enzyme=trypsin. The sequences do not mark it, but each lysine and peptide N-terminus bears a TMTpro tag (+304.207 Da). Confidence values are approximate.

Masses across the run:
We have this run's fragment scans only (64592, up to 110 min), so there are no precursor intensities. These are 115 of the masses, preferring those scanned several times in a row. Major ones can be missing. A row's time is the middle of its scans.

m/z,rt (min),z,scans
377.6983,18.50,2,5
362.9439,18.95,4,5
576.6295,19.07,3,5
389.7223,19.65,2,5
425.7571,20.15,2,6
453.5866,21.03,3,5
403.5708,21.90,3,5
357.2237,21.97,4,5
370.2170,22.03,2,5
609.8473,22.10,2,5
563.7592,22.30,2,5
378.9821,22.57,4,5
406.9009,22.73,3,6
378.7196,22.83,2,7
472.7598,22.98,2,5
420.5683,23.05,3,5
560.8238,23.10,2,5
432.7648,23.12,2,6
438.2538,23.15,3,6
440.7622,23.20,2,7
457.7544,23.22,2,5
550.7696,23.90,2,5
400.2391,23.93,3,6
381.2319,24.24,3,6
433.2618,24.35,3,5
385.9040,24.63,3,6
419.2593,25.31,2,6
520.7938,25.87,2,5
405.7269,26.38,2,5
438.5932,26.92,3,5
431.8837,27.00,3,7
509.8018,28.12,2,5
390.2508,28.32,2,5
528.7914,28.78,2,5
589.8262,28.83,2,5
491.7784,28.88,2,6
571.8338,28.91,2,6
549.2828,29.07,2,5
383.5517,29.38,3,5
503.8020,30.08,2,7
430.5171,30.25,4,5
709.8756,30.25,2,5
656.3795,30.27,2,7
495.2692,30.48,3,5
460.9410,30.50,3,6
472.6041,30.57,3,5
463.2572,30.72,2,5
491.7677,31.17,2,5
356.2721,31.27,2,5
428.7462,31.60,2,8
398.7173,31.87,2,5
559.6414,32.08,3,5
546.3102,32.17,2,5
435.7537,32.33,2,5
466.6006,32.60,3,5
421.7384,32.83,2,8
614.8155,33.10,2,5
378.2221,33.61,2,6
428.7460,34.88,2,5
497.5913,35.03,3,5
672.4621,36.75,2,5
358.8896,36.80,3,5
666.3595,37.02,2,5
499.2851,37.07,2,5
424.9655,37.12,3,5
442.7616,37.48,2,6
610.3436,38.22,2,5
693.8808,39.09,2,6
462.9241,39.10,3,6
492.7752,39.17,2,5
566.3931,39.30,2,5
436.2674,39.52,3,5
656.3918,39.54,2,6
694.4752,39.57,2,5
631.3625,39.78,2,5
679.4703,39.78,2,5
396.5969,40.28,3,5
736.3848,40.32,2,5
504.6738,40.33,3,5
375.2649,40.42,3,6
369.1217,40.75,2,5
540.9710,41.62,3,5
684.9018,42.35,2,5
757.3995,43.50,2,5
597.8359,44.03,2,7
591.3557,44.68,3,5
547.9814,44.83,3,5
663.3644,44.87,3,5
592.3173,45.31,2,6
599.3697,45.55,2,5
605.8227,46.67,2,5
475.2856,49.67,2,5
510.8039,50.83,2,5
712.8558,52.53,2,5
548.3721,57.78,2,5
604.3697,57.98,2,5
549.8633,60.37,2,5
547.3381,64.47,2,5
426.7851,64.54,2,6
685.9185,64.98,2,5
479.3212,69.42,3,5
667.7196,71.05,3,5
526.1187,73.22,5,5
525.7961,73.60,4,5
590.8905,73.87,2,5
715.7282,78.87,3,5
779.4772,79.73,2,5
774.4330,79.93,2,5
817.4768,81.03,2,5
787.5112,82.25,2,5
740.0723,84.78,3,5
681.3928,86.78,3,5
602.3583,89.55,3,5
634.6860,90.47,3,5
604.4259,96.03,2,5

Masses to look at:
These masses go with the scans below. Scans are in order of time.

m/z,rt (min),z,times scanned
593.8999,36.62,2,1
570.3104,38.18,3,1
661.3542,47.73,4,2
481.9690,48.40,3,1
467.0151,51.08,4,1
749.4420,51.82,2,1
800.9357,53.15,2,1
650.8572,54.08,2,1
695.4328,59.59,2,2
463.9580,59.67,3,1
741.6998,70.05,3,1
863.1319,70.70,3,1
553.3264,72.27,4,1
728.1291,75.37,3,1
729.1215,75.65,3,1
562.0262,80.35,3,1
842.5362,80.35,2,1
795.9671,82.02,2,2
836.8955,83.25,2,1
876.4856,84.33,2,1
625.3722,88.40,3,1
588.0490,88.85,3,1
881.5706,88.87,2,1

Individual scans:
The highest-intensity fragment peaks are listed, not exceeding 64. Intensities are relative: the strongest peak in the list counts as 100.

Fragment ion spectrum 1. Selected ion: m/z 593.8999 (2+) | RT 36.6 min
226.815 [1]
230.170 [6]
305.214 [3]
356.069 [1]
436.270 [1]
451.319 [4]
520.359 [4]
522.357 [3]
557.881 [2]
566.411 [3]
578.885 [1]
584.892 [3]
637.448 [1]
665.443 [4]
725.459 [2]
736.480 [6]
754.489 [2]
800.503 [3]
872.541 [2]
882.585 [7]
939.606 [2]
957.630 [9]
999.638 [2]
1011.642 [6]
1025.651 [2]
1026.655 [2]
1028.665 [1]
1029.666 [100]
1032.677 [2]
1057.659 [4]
Putative peptide: no peptide assigned

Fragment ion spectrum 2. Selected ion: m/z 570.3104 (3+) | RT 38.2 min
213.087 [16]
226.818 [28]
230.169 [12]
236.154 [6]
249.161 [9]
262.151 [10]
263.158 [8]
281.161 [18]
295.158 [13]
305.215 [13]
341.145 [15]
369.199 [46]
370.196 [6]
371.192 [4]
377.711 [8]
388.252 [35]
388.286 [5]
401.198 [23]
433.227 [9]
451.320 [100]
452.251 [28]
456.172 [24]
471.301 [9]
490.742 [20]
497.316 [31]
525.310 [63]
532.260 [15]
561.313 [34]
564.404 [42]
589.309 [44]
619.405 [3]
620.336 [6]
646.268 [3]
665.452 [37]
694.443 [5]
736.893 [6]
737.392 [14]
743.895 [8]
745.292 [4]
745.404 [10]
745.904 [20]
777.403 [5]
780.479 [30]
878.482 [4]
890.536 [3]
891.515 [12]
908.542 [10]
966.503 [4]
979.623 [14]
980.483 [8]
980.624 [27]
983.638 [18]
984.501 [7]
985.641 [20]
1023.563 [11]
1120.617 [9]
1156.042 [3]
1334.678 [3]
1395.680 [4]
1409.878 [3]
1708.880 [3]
Putative peptide: M(ox)HPDQDTLK (0.99)
Fragment assignments:
295.158 b2++
305.215 whole tag
341.145 int. PDQ
401.198 b4++
451.320 y1
452.251 b1
456.172 int. PDQD
525.310 b2-CH4SO
561.313 a2
564.404 y2
589.309 b2
620.336 y8-H2O++
665.452 y3
737.392 b4-CH4SO
780.479 y4
891.515 y5-NH3
908.542 y5
980.483 b6-CH4SO
1023.563 y6
1120.617 y7

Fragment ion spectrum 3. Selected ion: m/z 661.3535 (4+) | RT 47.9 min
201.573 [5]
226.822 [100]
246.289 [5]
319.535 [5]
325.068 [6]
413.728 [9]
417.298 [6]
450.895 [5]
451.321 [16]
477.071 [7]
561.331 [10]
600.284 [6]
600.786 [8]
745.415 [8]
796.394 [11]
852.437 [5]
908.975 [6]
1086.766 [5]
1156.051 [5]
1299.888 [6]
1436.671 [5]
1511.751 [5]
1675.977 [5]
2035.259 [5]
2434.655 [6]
Putative peptide: not identified

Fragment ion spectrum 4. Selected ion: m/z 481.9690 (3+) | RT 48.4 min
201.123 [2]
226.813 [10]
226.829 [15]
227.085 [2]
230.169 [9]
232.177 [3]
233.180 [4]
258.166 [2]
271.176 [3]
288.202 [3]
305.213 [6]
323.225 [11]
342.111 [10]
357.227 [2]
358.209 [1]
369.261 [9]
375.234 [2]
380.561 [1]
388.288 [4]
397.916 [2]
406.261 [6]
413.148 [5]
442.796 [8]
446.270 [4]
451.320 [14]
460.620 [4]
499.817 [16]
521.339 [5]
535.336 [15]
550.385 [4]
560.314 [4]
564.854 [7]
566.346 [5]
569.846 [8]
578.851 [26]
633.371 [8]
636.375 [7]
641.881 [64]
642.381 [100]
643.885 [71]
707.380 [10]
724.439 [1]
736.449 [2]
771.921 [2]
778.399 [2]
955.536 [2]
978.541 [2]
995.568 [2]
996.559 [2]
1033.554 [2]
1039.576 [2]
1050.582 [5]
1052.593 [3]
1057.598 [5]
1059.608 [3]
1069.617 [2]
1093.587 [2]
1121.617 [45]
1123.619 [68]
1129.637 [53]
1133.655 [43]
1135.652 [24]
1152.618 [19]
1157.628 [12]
Putative peptide: KFNASIR (0.90)
Fragment assignments:
271.176 y2-NH3
288.202 y2
305.213 whole tag
357.227 y3-H2O
358.209 y3-NH3
369.261 b1++
375.234 y3
442.796 b2++
446.270 y4
499.817 b3++
535.336 b4++
560.314 y5
569.846 b5-H2O++
578.851 b5++
707.380 y6

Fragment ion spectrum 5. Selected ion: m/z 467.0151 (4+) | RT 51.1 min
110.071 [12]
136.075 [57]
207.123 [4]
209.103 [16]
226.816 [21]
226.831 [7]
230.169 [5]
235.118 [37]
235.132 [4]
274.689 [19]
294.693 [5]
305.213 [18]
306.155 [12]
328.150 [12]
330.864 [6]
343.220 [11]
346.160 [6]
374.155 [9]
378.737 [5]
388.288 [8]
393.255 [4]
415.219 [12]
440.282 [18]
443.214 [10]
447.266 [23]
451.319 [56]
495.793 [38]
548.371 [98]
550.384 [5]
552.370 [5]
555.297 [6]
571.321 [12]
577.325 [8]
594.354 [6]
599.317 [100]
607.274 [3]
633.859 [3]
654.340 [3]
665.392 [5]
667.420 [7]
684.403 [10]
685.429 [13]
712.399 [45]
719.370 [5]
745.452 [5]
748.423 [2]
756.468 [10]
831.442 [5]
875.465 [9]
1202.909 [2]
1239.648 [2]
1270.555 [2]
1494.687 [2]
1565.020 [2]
Putative peptide: YMIYPHAHPK (0.99)
Fragment assignments:
110.071 imm H
136.075 imm Y
207.123 int. PH-CO
209.103 int. HA
235.118 int. PH
274.689 y2++
305.213 whole tag
306.155 int. PHA
330.864 y6+++
343.220 y3++
346.160 int. HAH
378.737 y4++
440.282 a1
443.214 int. PHAH
447.266 y5++
451.319 y1
495.793 y6++
548.371 y2
571.321 a2
577.325 y7++
599.317 b2
667.420 y3-H2O
684.403 a3
685.429 y3
712.399 b3
756.468 y4
875.465 b4

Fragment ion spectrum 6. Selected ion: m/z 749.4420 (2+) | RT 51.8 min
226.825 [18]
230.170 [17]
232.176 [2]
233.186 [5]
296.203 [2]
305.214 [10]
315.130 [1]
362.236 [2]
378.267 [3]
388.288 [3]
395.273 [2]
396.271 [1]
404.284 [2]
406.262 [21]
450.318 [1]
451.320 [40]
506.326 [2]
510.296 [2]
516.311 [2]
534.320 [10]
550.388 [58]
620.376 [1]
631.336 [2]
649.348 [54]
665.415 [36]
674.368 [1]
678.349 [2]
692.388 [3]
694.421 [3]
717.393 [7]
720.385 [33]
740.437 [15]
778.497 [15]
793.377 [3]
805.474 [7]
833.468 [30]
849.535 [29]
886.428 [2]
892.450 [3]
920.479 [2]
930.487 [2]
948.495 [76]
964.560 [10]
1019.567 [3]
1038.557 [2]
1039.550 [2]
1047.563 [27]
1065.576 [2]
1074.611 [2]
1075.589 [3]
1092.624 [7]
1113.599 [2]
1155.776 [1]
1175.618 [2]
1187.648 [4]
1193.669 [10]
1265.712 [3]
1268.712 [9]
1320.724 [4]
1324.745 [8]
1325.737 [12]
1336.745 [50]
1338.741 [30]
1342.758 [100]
Putative peptide: TQDAIDVK (0.99)
Fragment assignments:
305.214 whole tag
315.130 int. QDA
378.267 a1
406.262 b1
451.320 y1
506.326 a2
516.311 b2-H2O
534.320 b2
550.388 y2
631.336 b3-H2O
649.348 b3
665.415 y3
692.388 a4
720.385 b4
740.437 precursor-H2O++
778.497 y4
805.474 a5
833.468 b5
849.535 y5
930.487 b6-H2O
948.495 b6
964.560 y6
1019.567 a7
1047.563 b7
1074.611 y7-H2O
1075.589 y7-NH3
1092.624 y7

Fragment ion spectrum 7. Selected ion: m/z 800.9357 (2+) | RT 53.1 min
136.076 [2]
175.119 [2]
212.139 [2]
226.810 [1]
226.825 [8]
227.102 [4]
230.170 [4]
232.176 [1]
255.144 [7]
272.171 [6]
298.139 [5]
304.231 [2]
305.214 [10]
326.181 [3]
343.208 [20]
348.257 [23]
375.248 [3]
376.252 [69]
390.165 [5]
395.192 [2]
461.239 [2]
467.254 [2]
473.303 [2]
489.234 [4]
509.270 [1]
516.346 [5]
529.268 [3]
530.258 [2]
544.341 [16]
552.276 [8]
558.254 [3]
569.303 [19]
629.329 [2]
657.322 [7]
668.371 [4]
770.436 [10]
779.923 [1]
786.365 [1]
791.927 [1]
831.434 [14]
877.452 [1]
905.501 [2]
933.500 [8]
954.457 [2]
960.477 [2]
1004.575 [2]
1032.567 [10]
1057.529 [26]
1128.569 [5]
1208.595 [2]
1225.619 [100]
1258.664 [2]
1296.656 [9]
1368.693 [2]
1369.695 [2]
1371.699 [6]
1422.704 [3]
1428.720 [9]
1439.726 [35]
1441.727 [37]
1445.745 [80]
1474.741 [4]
Putative peptide: APAPEYVPEAPR (0.99)
Fragment assignments:
136.076 imm Y
175.119 y1
227.102 int. PE
255.144 y2-NH3
272.171 y2
298.139 int. APE
305.214 whole tag
326.181 y3-NH3
343.208 y3
348.257 a1
376.252 b1
390.165 int. PEY
395.192 int. PAPE
473.303 b2
489.234 int. PEYV
516.346 a3
529.268 y9++
544.341 b3
552.276 y5-NH3
558.254 int. PAPEY
569.303 y5
657.322 int. PAPEYV
668.371 y6
770.436 b5
791.927 precursor-H2O++
831.434 y7
905.501 a6
933.500 b6
960.477 y8
1004.575 a7
1032.567 b7
1057.529 y9
1128.569 y10
1208.595 y11-NH3
1225.619 y11
1258.664 b9

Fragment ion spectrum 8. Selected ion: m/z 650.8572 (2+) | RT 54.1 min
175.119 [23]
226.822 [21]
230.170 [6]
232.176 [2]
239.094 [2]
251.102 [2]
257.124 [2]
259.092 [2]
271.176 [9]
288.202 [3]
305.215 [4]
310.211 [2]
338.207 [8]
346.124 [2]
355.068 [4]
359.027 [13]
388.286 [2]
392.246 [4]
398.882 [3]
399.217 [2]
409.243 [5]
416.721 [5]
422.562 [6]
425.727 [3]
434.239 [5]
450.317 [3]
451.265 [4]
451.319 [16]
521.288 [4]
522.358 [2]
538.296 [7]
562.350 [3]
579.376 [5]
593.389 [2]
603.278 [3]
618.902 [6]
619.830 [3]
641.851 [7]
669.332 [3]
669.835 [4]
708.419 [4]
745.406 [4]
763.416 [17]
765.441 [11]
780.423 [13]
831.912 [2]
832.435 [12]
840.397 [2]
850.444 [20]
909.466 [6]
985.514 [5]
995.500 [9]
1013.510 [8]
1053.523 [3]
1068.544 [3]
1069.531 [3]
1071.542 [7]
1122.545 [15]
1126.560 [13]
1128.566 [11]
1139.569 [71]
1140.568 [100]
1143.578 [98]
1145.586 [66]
Putative peptide: SEEISYLR (0.99)
Fragment assignments:
175.119 y1
271.176 y2-NH3
288.202 y2
305.215 whole tag
392.246 b1
434.239 y3-NH3
451.265 y3
521.288 b2
538.296 y4
641.851 precursor-H2O++
745.406 b4-H2O
763.416 b4
780.423 y6
832.435 b5-H2O
850.444 b5
909.466 y7
985.514 a6
995.500 b6-H2O
1013.510 b6

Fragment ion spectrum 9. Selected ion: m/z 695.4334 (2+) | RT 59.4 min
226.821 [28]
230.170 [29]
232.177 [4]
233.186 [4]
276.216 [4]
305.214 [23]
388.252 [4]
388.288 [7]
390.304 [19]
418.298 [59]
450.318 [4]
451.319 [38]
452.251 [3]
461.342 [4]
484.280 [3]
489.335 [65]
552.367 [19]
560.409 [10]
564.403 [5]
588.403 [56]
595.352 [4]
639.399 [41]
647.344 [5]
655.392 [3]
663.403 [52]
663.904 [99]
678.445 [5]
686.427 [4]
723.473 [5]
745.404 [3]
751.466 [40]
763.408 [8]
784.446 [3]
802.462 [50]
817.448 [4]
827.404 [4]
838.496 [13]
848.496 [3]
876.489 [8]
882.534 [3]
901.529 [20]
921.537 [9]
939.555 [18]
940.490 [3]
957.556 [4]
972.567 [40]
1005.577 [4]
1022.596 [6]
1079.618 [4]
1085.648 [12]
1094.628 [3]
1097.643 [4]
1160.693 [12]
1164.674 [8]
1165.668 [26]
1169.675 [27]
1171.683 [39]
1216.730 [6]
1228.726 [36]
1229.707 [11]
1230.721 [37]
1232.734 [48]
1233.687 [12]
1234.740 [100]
Putative peptide: LAVYSTK (0.99)
Fragment assignments:
305.214 whole tag
390.304 a1
418.298 b1
451.319 y1
461.342 a2
489.335 b2
552.367 y2
560.409 a3
588.403 b3
639.399 y3
686.427 precursor-H2O++
723.473 a4
751.466 b4
784.446 y4-H2O
802.462 y4
838.496 b5
901.529 y5
921.537 b6-H2O
939.555 b6
972.567 y6
Apparently also in the isolation window: M(ox)GGFNLK [z=2] - y2 564.403, y3 678.445, b5 827.404, y5 882.534, b6 940.490

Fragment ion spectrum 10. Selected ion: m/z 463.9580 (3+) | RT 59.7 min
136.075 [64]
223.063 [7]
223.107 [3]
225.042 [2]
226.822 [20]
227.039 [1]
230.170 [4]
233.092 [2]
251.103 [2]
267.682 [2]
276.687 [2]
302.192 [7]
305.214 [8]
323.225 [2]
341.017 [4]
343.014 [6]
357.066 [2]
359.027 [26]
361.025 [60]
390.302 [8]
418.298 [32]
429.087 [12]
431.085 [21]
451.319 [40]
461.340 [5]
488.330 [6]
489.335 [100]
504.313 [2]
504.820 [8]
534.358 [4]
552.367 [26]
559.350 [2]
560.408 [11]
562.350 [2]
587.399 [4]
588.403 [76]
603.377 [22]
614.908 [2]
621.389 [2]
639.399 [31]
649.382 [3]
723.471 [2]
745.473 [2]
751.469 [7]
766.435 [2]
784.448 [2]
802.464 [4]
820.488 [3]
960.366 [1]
Same neutral mass as scan 9, in a different charge state and at about the same time. Recurring here: scan 9's b1, b2, b3, b4, y1, y2, y3 and y4.
Putative peptide: LAVYSTK (0.99)
Fragment assignments:
136.075 imm Y
223.107 int. YS-CO
233.092 int. YS-H2O
251.103 int. YS
267.682 y2-H2O++
276.687 y2++
305.214 whole tag
390.302 a1
418.298 b1
451.319 y1
461.340 a2
489.335 b2
534.358 y2-H2O
552.367 y2
560.408 a3
588.403 b3
621.389 y3-H2O
639.399 y3
723.471 a4
751.469 b4
784.448 y4-H2O
802.464 y4
820.488 b5-H2O

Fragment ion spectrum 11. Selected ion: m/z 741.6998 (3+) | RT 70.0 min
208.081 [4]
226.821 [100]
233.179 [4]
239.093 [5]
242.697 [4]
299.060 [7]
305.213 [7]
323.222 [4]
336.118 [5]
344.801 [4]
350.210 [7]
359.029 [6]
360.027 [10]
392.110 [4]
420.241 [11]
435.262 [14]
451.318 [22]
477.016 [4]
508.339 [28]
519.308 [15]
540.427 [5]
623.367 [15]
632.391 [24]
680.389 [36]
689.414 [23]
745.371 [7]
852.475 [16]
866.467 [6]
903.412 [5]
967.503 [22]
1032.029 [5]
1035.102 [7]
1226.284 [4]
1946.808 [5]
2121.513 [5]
Putative peptide: DVLGYDM(ox)ENWGDGK (0.99)
Fragment assignments:
305.213 whole tag
336.118 int. GYD
392.110 int. DM(ox)E
420.241 b1
451.318 y1
508.339 y2
519.308 b2
623.367 y3
632.391 b3
680.389 y4
689.414 b4
852.475 b5
866.467 y5
967.503 b6

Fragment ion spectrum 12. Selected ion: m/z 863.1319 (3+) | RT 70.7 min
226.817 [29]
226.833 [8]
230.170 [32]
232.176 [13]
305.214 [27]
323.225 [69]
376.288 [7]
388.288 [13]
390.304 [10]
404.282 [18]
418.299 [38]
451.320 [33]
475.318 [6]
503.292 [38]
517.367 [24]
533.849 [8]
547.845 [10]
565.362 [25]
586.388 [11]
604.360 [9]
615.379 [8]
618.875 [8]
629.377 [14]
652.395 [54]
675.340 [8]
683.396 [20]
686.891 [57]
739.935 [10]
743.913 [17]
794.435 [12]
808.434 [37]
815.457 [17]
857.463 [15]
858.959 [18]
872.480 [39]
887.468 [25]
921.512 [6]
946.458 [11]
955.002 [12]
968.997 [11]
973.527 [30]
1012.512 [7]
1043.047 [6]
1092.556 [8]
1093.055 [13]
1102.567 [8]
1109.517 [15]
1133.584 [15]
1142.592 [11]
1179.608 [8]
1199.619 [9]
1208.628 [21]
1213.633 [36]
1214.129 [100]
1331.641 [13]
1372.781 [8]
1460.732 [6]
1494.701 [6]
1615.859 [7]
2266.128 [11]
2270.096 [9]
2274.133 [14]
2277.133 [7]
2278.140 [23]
Putative peptide: VAEAKEEIYEAAGDQTVR (0.99)
Fragment assignments:
305.214 whole tag
376.288 a1
404.282 b1
475.318 b2
503.292 y4
604.360 b3
618.875 b6++
675.340 y6
683.396 b7++
739.935 b8++
857.463 precursor-NH3+++
921.512 b11++
946.458 y9
1043.047 b14++
1092.556 y17++
1093.055 y17++ M+1
1109.517 y10

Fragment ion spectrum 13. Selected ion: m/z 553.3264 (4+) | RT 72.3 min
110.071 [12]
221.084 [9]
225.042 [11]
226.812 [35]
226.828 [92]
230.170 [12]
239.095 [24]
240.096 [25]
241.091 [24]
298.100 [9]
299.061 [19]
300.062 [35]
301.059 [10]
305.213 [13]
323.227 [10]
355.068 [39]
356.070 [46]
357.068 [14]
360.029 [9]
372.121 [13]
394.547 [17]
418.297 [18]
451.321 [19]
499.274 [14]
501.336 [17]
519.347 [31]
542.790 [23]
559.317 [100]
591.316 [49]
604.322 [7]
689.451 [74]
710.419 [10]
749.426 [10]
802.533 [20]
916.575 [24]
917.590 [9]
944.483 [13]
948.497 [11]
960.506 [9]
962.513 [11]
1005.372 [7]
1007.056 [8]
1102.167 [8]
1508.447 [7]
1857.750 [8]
Putative peptide: ITIGLNLPSGEM(ox)GRK (0.99)
Fragment assignments:
305.213 whole tag
394.547 y8+++
418.297 b1
451.321 y1
499.274 y6++
501.336 b2-H2O
519.347 b2
542.790 y7++
559.317 y8-CH4SO++
591.316 y8++
689.451 b4
802.533 b5
916.575 b6

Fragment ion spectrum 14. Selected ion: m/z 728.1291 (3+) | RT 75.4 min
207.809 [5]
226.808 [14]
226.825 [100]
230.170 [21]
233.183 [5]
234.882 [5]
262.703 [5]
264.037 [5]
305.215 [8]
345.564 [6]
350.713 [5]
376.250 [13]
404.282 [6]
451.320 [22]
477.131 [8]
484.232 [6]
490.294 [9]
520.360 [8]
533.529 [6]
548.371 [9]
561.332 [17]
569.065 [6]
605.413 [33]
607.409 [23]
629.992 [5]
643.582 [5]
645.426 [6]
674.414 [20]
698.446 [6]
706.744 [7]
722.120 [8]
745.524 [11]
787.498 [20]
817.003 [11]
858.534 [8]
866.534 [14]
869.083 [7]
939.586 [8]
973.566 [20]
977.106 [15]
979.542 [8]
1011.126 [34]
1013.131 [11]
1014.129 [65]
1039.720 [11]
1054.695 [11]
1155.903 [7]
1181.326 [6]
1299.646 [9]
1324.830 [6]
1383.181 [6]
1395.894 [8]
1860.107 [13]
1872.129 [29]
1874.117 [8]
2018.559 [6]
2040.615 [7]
Putative peptide: ANALLADGLKGVK (0.99)
Fragment assignments:
305.215 whole tag
376.250 b1
451.320 y1
490.294 b2
520.360 y4++
561.332 b3
605.413 y6++
607.409 y3
674.414 b4
698.446 y8++
722.120 precursor-H2O+++
787.498 b5
817.003 b11++
858.534 b6
866.534 b12++
973.566 b7
1039.720 y4
1324.830 y7
1395.894 y8

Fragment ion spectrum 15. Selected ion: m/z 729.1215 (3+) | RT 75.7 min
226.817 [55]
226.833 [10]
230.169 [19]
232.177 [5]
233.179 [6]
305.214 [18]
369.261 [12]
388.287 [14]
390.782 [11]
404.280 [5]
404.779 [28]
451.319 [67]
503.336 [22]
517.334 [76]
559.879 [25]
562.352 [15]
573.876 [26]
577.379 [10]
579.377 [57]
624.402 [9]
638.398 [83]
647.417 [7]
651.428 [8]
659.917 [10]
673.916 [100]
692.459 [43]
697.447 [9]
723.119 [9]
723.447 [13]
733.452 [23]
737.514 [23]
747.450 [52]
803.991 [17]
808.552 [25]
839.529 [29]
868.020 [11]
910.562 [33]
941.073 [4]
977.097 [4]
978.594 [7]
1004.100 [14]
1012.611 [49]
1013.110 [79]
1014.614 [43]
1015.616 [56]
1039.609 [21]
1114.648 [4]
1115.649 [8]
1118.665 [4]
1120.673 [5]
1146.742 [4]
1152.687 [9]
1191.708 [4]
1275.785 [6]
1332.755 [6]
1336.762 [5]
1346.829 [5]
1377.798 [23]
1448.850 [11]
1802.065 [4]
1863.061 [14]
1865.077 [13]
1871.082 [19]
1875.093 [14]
Putative peptide: KAPQIEAFLQK (0.99)
Fragment assignments:
305.214 whole tag
369.261 b1++
404.779 b2++
451.319 y1
517.334 b4++
562.352 y2-NH3
573.876 b5++
579.377 y2
638.398 b6++
673.916 b7++
692.459 y3
723.119 precursor-H2O+++
723.447 precursor-NH3+++
737.514 b1
747.450 b8++
803.991 b9++
808.552 b2
839.529 y4
868.020 b10++
910.562 y5
1039.609 y6
1146.742 b5
1152.687 y7
1275.785 b6
1346.829 b7
1377.798 y9
1448.850 y10

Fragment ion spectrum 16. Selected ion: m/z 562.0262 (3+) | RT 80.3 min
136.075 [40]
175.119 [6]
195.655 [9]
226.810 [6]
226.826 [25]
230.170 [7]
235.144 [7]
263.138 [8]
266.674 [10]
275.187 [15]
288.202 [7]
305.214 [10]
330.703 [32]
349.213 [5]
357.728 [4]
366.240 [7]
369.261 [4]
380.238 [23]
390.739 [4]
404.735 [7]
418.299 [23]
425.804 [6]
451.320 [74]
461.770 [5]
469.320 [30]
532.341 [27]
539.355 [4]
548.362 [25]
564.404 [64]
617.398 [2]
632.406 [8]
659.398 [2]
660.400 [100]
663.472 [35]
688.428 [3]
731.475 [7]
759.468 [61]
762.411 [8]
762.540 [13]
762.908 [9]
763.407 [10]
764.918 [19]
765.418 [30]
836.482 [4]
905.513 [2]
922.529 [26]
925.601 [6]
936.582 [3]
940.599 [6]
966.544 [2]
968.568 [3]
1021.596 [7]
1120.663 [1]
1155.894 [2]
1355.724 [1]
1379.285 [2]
Putative peptide: INQVYVVLK (0.99)
Fragment assignments:
136.075 imm Y
235.144 int. VY-CO
263.138 int. VY
305.214 whole tag
418.299 b1
451.320 y1
532.341 b2
564.404 y2
632.406 a3
660.400 b3
663.472 y3
731.475 a4
759.468 b4
762.540 y4
922.529 b5
925.601 y5
1021.596 b6
1120.663 b7

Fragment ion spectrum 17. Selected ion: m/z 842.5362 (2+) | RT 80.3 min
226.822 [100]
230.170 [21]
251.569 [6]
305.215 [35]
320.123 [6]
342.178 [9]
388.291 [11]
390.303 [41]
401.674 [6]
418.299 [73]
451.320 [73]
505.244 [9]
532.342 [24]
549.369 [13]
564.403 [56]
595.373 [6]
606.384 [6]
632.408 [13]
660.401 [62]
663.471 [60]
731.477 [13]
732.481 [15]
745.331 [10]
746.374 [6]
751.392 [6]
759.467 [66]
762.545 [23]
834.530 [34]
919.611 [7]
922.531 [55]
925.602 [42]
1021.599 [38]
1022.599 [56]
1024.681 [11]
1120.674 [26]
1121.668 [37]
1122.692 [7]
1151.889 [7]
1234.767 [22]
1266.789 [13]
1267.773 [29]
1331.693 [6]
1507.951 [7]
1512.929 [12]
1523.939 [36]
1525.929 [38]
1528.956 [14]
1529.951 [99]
Same neutral mass as scan 16, in a different charge state and at about the same time. Shared peaks include that scan's b5, b6, b7, y1, y2, y3, y4 and y5.
Putative peptide: INQVYVVLK (0.99)
Fragment assignments:
305.215 whole tag
342.178 int. NQV
390.303 a1
418.299 b1
451.320 y1
505.244 int. NQVY
532.342 b2
564.403 y2
632.408 a3
660.401 b3
663.471 y3
731.477 a4
759.467 b4
762.545 y4
922.531 b5
925.602 y5
1021.599 b6
1024.681 y6
1120.674 b7
1266.789 y8

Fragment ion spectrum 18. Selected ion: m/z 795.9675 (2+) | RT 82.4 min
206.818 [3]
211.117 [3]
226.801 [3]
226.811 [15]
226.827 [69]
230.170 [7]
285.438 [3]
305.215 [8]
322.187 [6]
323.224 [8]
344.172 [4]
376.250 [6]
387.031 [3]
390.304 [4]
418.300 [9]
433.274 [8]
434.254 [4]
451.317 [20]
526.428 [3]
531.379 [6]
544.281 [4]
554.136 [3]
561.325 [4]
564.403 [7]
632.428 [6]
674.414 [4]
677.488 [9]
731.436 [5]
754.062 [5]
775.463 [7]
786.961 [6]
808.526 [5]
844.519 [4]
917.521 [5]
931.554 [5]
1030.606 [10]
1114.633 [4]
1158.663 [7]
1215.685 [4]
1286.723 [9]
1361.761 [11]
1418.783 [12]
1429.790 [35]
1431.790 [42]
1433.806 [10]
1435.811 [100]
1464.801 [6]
Putative peptide: QQLGISVLSWR (0.90)
Fragment assignments:
305.215 whole tag
344.172 y2-NH3
433.274 b1
544.281 y4-NH3
561.325 b2
674.414 b3
731.436 b4
786.961 precursor-H2O++
844.519 b5
917.521 y8
931.554 b6
1158.663 y10

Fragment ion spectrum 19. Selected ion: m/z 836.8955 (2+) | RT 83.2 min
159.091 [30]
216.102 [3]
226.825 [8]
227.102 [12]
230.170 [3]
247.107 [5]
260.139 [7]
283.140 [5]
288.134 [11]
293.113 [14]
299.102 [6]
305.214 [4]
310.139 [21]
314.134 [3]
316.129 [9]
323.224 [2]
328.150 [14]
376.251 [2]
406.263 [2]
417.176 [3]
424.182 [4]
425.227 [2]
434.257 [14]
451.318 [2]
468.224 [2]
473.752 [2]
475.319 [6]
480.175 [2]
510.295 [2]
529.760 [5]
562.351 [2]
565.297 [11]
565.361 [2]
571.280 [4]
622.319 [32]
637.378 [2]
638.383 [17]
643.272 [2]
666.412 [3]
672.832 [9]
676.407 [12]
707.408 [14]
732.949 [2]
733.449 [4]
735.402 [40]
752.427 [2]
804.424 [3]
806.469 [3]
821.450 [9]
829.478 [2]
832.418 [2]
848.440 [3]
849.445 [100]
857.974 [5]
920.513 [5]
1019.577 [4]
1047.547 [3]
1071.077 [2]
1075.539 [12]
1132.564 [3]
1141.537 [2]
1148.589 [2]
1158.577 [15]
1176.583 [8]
Putative peptide: EMGINPETWEY (0.99)
Fragment assignments:
159.091 imm W
227.102 int. PE
260.139 int. TW-CO
288.134 int. TW
293.113 y2-H2O
305.214 whole tag
310.139 int. PET-H2O
316.129 int. WE
328.150 int. PET
406.263 a1
417.176 int. ETW
434.257 b1
565.297 b2
622.319 b3
643.272 int. PETWE
707.408 a4
735.402 b4
821.450 a5
832.418 b5-NH3
849.445 b5
1047.547 a7
1075.539 b7
1148.589 a8
1158.577 b8-H2O
1176.583 b8

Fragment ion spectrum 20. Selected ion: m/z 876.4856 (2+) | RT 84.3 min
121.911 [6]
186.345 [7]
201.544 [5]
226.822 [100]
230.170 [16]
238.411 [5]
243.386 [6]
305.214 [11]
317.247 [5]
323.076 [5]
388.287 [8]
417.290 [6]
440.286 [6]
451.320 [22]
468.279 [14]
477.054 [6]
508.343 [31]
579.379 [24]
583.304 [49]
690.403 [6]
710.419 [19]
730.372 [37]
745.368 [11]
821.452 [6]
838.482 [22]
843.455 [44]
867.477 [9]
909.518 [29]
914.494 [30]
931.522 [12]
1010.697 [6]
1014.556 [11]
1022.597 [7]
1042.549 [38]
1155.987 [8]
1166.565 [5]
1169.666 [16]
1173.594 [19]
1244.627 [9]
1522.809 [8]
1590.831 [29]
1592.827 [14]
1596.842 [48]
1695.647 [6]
Putative peptide: YDFLAQMAGK (0.99)
Fragment assignments:
305.214 whole tag
440.286 a1
451.320 y1
468.279 b1
508.343 y2
579.379 y3
583.304 b2
710.419 y4
730.372 b3
821.452 y5-NH3
838.482 y5
843.455 b4
867.477 precursor-H2O++
909.518 y6
914.494 b5
1014.556 a6
1022.597 y7
1042.549 b6
1169.666 y8
1173.594 b7
1244.627 b8

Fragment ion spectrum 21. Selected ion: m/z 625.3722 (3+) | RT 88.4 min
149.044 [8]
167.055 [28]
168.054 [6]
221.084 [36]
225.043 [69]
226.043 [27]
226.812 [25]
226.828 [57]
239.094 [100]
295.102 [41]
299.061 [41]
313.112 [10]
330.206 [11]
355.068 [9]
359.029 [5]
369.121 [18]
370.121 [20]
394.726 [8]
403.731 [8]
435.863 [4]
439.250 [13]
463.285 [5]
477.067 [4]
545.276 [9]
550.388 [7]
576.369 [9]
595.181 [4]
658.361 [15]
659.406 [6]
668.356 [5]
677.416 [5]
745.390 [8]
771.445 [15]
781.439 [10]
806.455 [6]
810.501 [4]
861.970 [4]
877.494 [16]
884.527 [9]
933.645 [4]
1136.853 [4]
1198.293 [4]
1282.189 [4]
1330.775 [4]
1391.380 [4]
Putative peptide: ASITEALLLLQNQR (0.90)
Fragment assignments:
463.285 b2
545.276 y4
576.369 b3
658.361 y5
659.406 b4-H2O
677.416 b4
771.445 y6
806.455 b5
877.494 b6
884.527 y7

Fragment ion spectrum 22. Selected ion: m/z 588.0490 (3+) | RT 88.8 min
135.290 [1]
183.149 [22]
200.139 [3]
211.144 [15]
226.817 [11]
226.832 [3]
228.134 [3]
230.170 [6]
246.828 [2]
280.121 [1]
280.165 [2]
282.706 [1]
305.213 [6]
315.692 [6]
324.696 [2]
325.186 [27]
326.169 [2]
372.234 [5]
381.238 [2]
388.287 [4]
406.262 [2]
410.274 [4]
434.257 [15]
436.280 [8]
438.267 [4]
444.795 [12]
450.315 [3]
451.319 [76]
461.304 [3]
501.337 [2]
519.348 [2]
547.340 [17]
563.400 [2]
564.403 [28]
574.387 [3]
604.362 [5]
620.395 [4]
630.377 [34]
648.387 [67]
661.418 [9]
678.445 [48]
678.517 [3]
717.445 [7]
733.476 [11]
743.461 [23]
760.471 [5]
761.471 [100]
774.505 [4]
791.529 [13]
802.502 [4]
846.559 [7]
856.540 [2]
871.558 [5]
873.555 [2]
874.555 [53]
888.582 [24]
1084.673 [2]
Putative peptide: ELTLLPLNIK (0.99)
Fragment assignments:
183.149 int. LP-CO
200.139 int. LN-CO
211.144 int. LP
228.134 int. LN
282.706 y2++
305.213 whole tag
325.186 int. PLN
406.262 a1
434.257 b1
436.280 y5-NH3++
438.267 int. LPLN
444.795 y5++
451.319 y1
501.337 y6++
519.348 a2
547.340 b2
564.403 y2
620.395 a3
630.377 b3-H2O
648.387 b3
661.418 y3-NH3
678.445 y3
733.476 a4
743.461 b4-H2O
761.471 b4
774.505 y4-NH3
791.529 y4
846.559 a5
856.540 b5-H2O
871.558 y5-NH3
874.555 b5
888.582 y5

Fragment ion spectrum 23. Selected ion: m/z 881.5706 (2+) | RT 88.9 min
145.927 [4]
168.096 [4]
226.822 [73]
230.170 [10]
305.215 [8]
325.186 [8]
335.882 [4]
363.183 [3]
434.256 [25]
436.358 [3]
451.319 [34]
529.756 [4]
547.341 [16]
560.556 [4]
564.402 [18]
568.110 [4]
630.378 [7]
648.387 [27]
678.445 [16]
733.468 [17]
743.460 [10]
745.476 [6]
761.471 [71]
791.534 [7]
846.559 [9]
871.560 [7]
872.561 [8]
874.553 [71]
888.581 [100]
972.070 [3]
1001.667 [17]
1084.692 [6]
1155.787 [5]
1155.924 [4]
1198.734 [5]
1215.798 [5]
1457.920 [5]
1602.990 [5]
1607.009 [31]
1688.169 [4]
The same neutral mass as scan 22, in a different charge state and at about the same time. Recurring here: scan 22's b3, b4, b5, y1, y2, y3, y4 and y5.
Putative peptide: ELTLLPLNIK (0.99)
Fragment assignments:
305.215 whole tag
325.186 int. PLN
434.256 b1
451.319 y1
547.341 b2
564.402 y2
630.378 b3-H2O
648.387 b3
678.445 y3
743.460 b4-H2O
761.471 b4
791.534 y4
846.559 a5
871.560 y5-NH3
872.561 precursor-H2O++
874.553 b5
888.581 y5
1001.667 y6
1084.692 b7
1198.734 b8
1215.798 y8

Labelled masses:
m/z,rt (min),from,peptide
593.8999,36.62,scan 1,unknown
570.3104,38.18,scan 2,M(ox)HPDQDTLK
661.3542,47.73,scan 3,unknown
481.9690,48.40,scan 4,KFNASIR
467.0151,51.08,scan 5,YMIYPHAHPK
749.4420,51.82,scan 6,TQDAIDVK
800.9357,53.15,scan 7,APAPEYVPEAPR
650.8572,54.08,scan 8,SEEISYLR
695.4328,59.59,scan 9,LAVYSTK
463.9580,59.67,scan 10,LAVYSTK
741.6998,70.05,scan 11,DVLGYDM(ox)ENWGDGK
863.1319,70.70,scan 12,VAEAKEEIYEAAGDQTVR
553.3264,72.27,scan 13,ITIGLNLPSGEM(ox)GRK
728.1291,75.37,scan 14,ANALLADGLKGVK
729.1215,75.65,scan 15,KAPQIEAFLQK
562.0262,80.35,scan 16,INQVYVVLK
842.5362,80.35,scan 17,INQVYVVLK
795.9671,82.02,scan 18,QQLGISVLSWR
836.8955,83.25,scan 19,EMGINPETWEY
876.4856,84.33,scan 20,YDFLAQMAGK
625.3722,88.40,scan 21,ASITEALLLLQNQR
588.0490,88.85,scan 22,ELTLLPLNIK
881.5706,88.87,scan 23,ELTLLPLNIK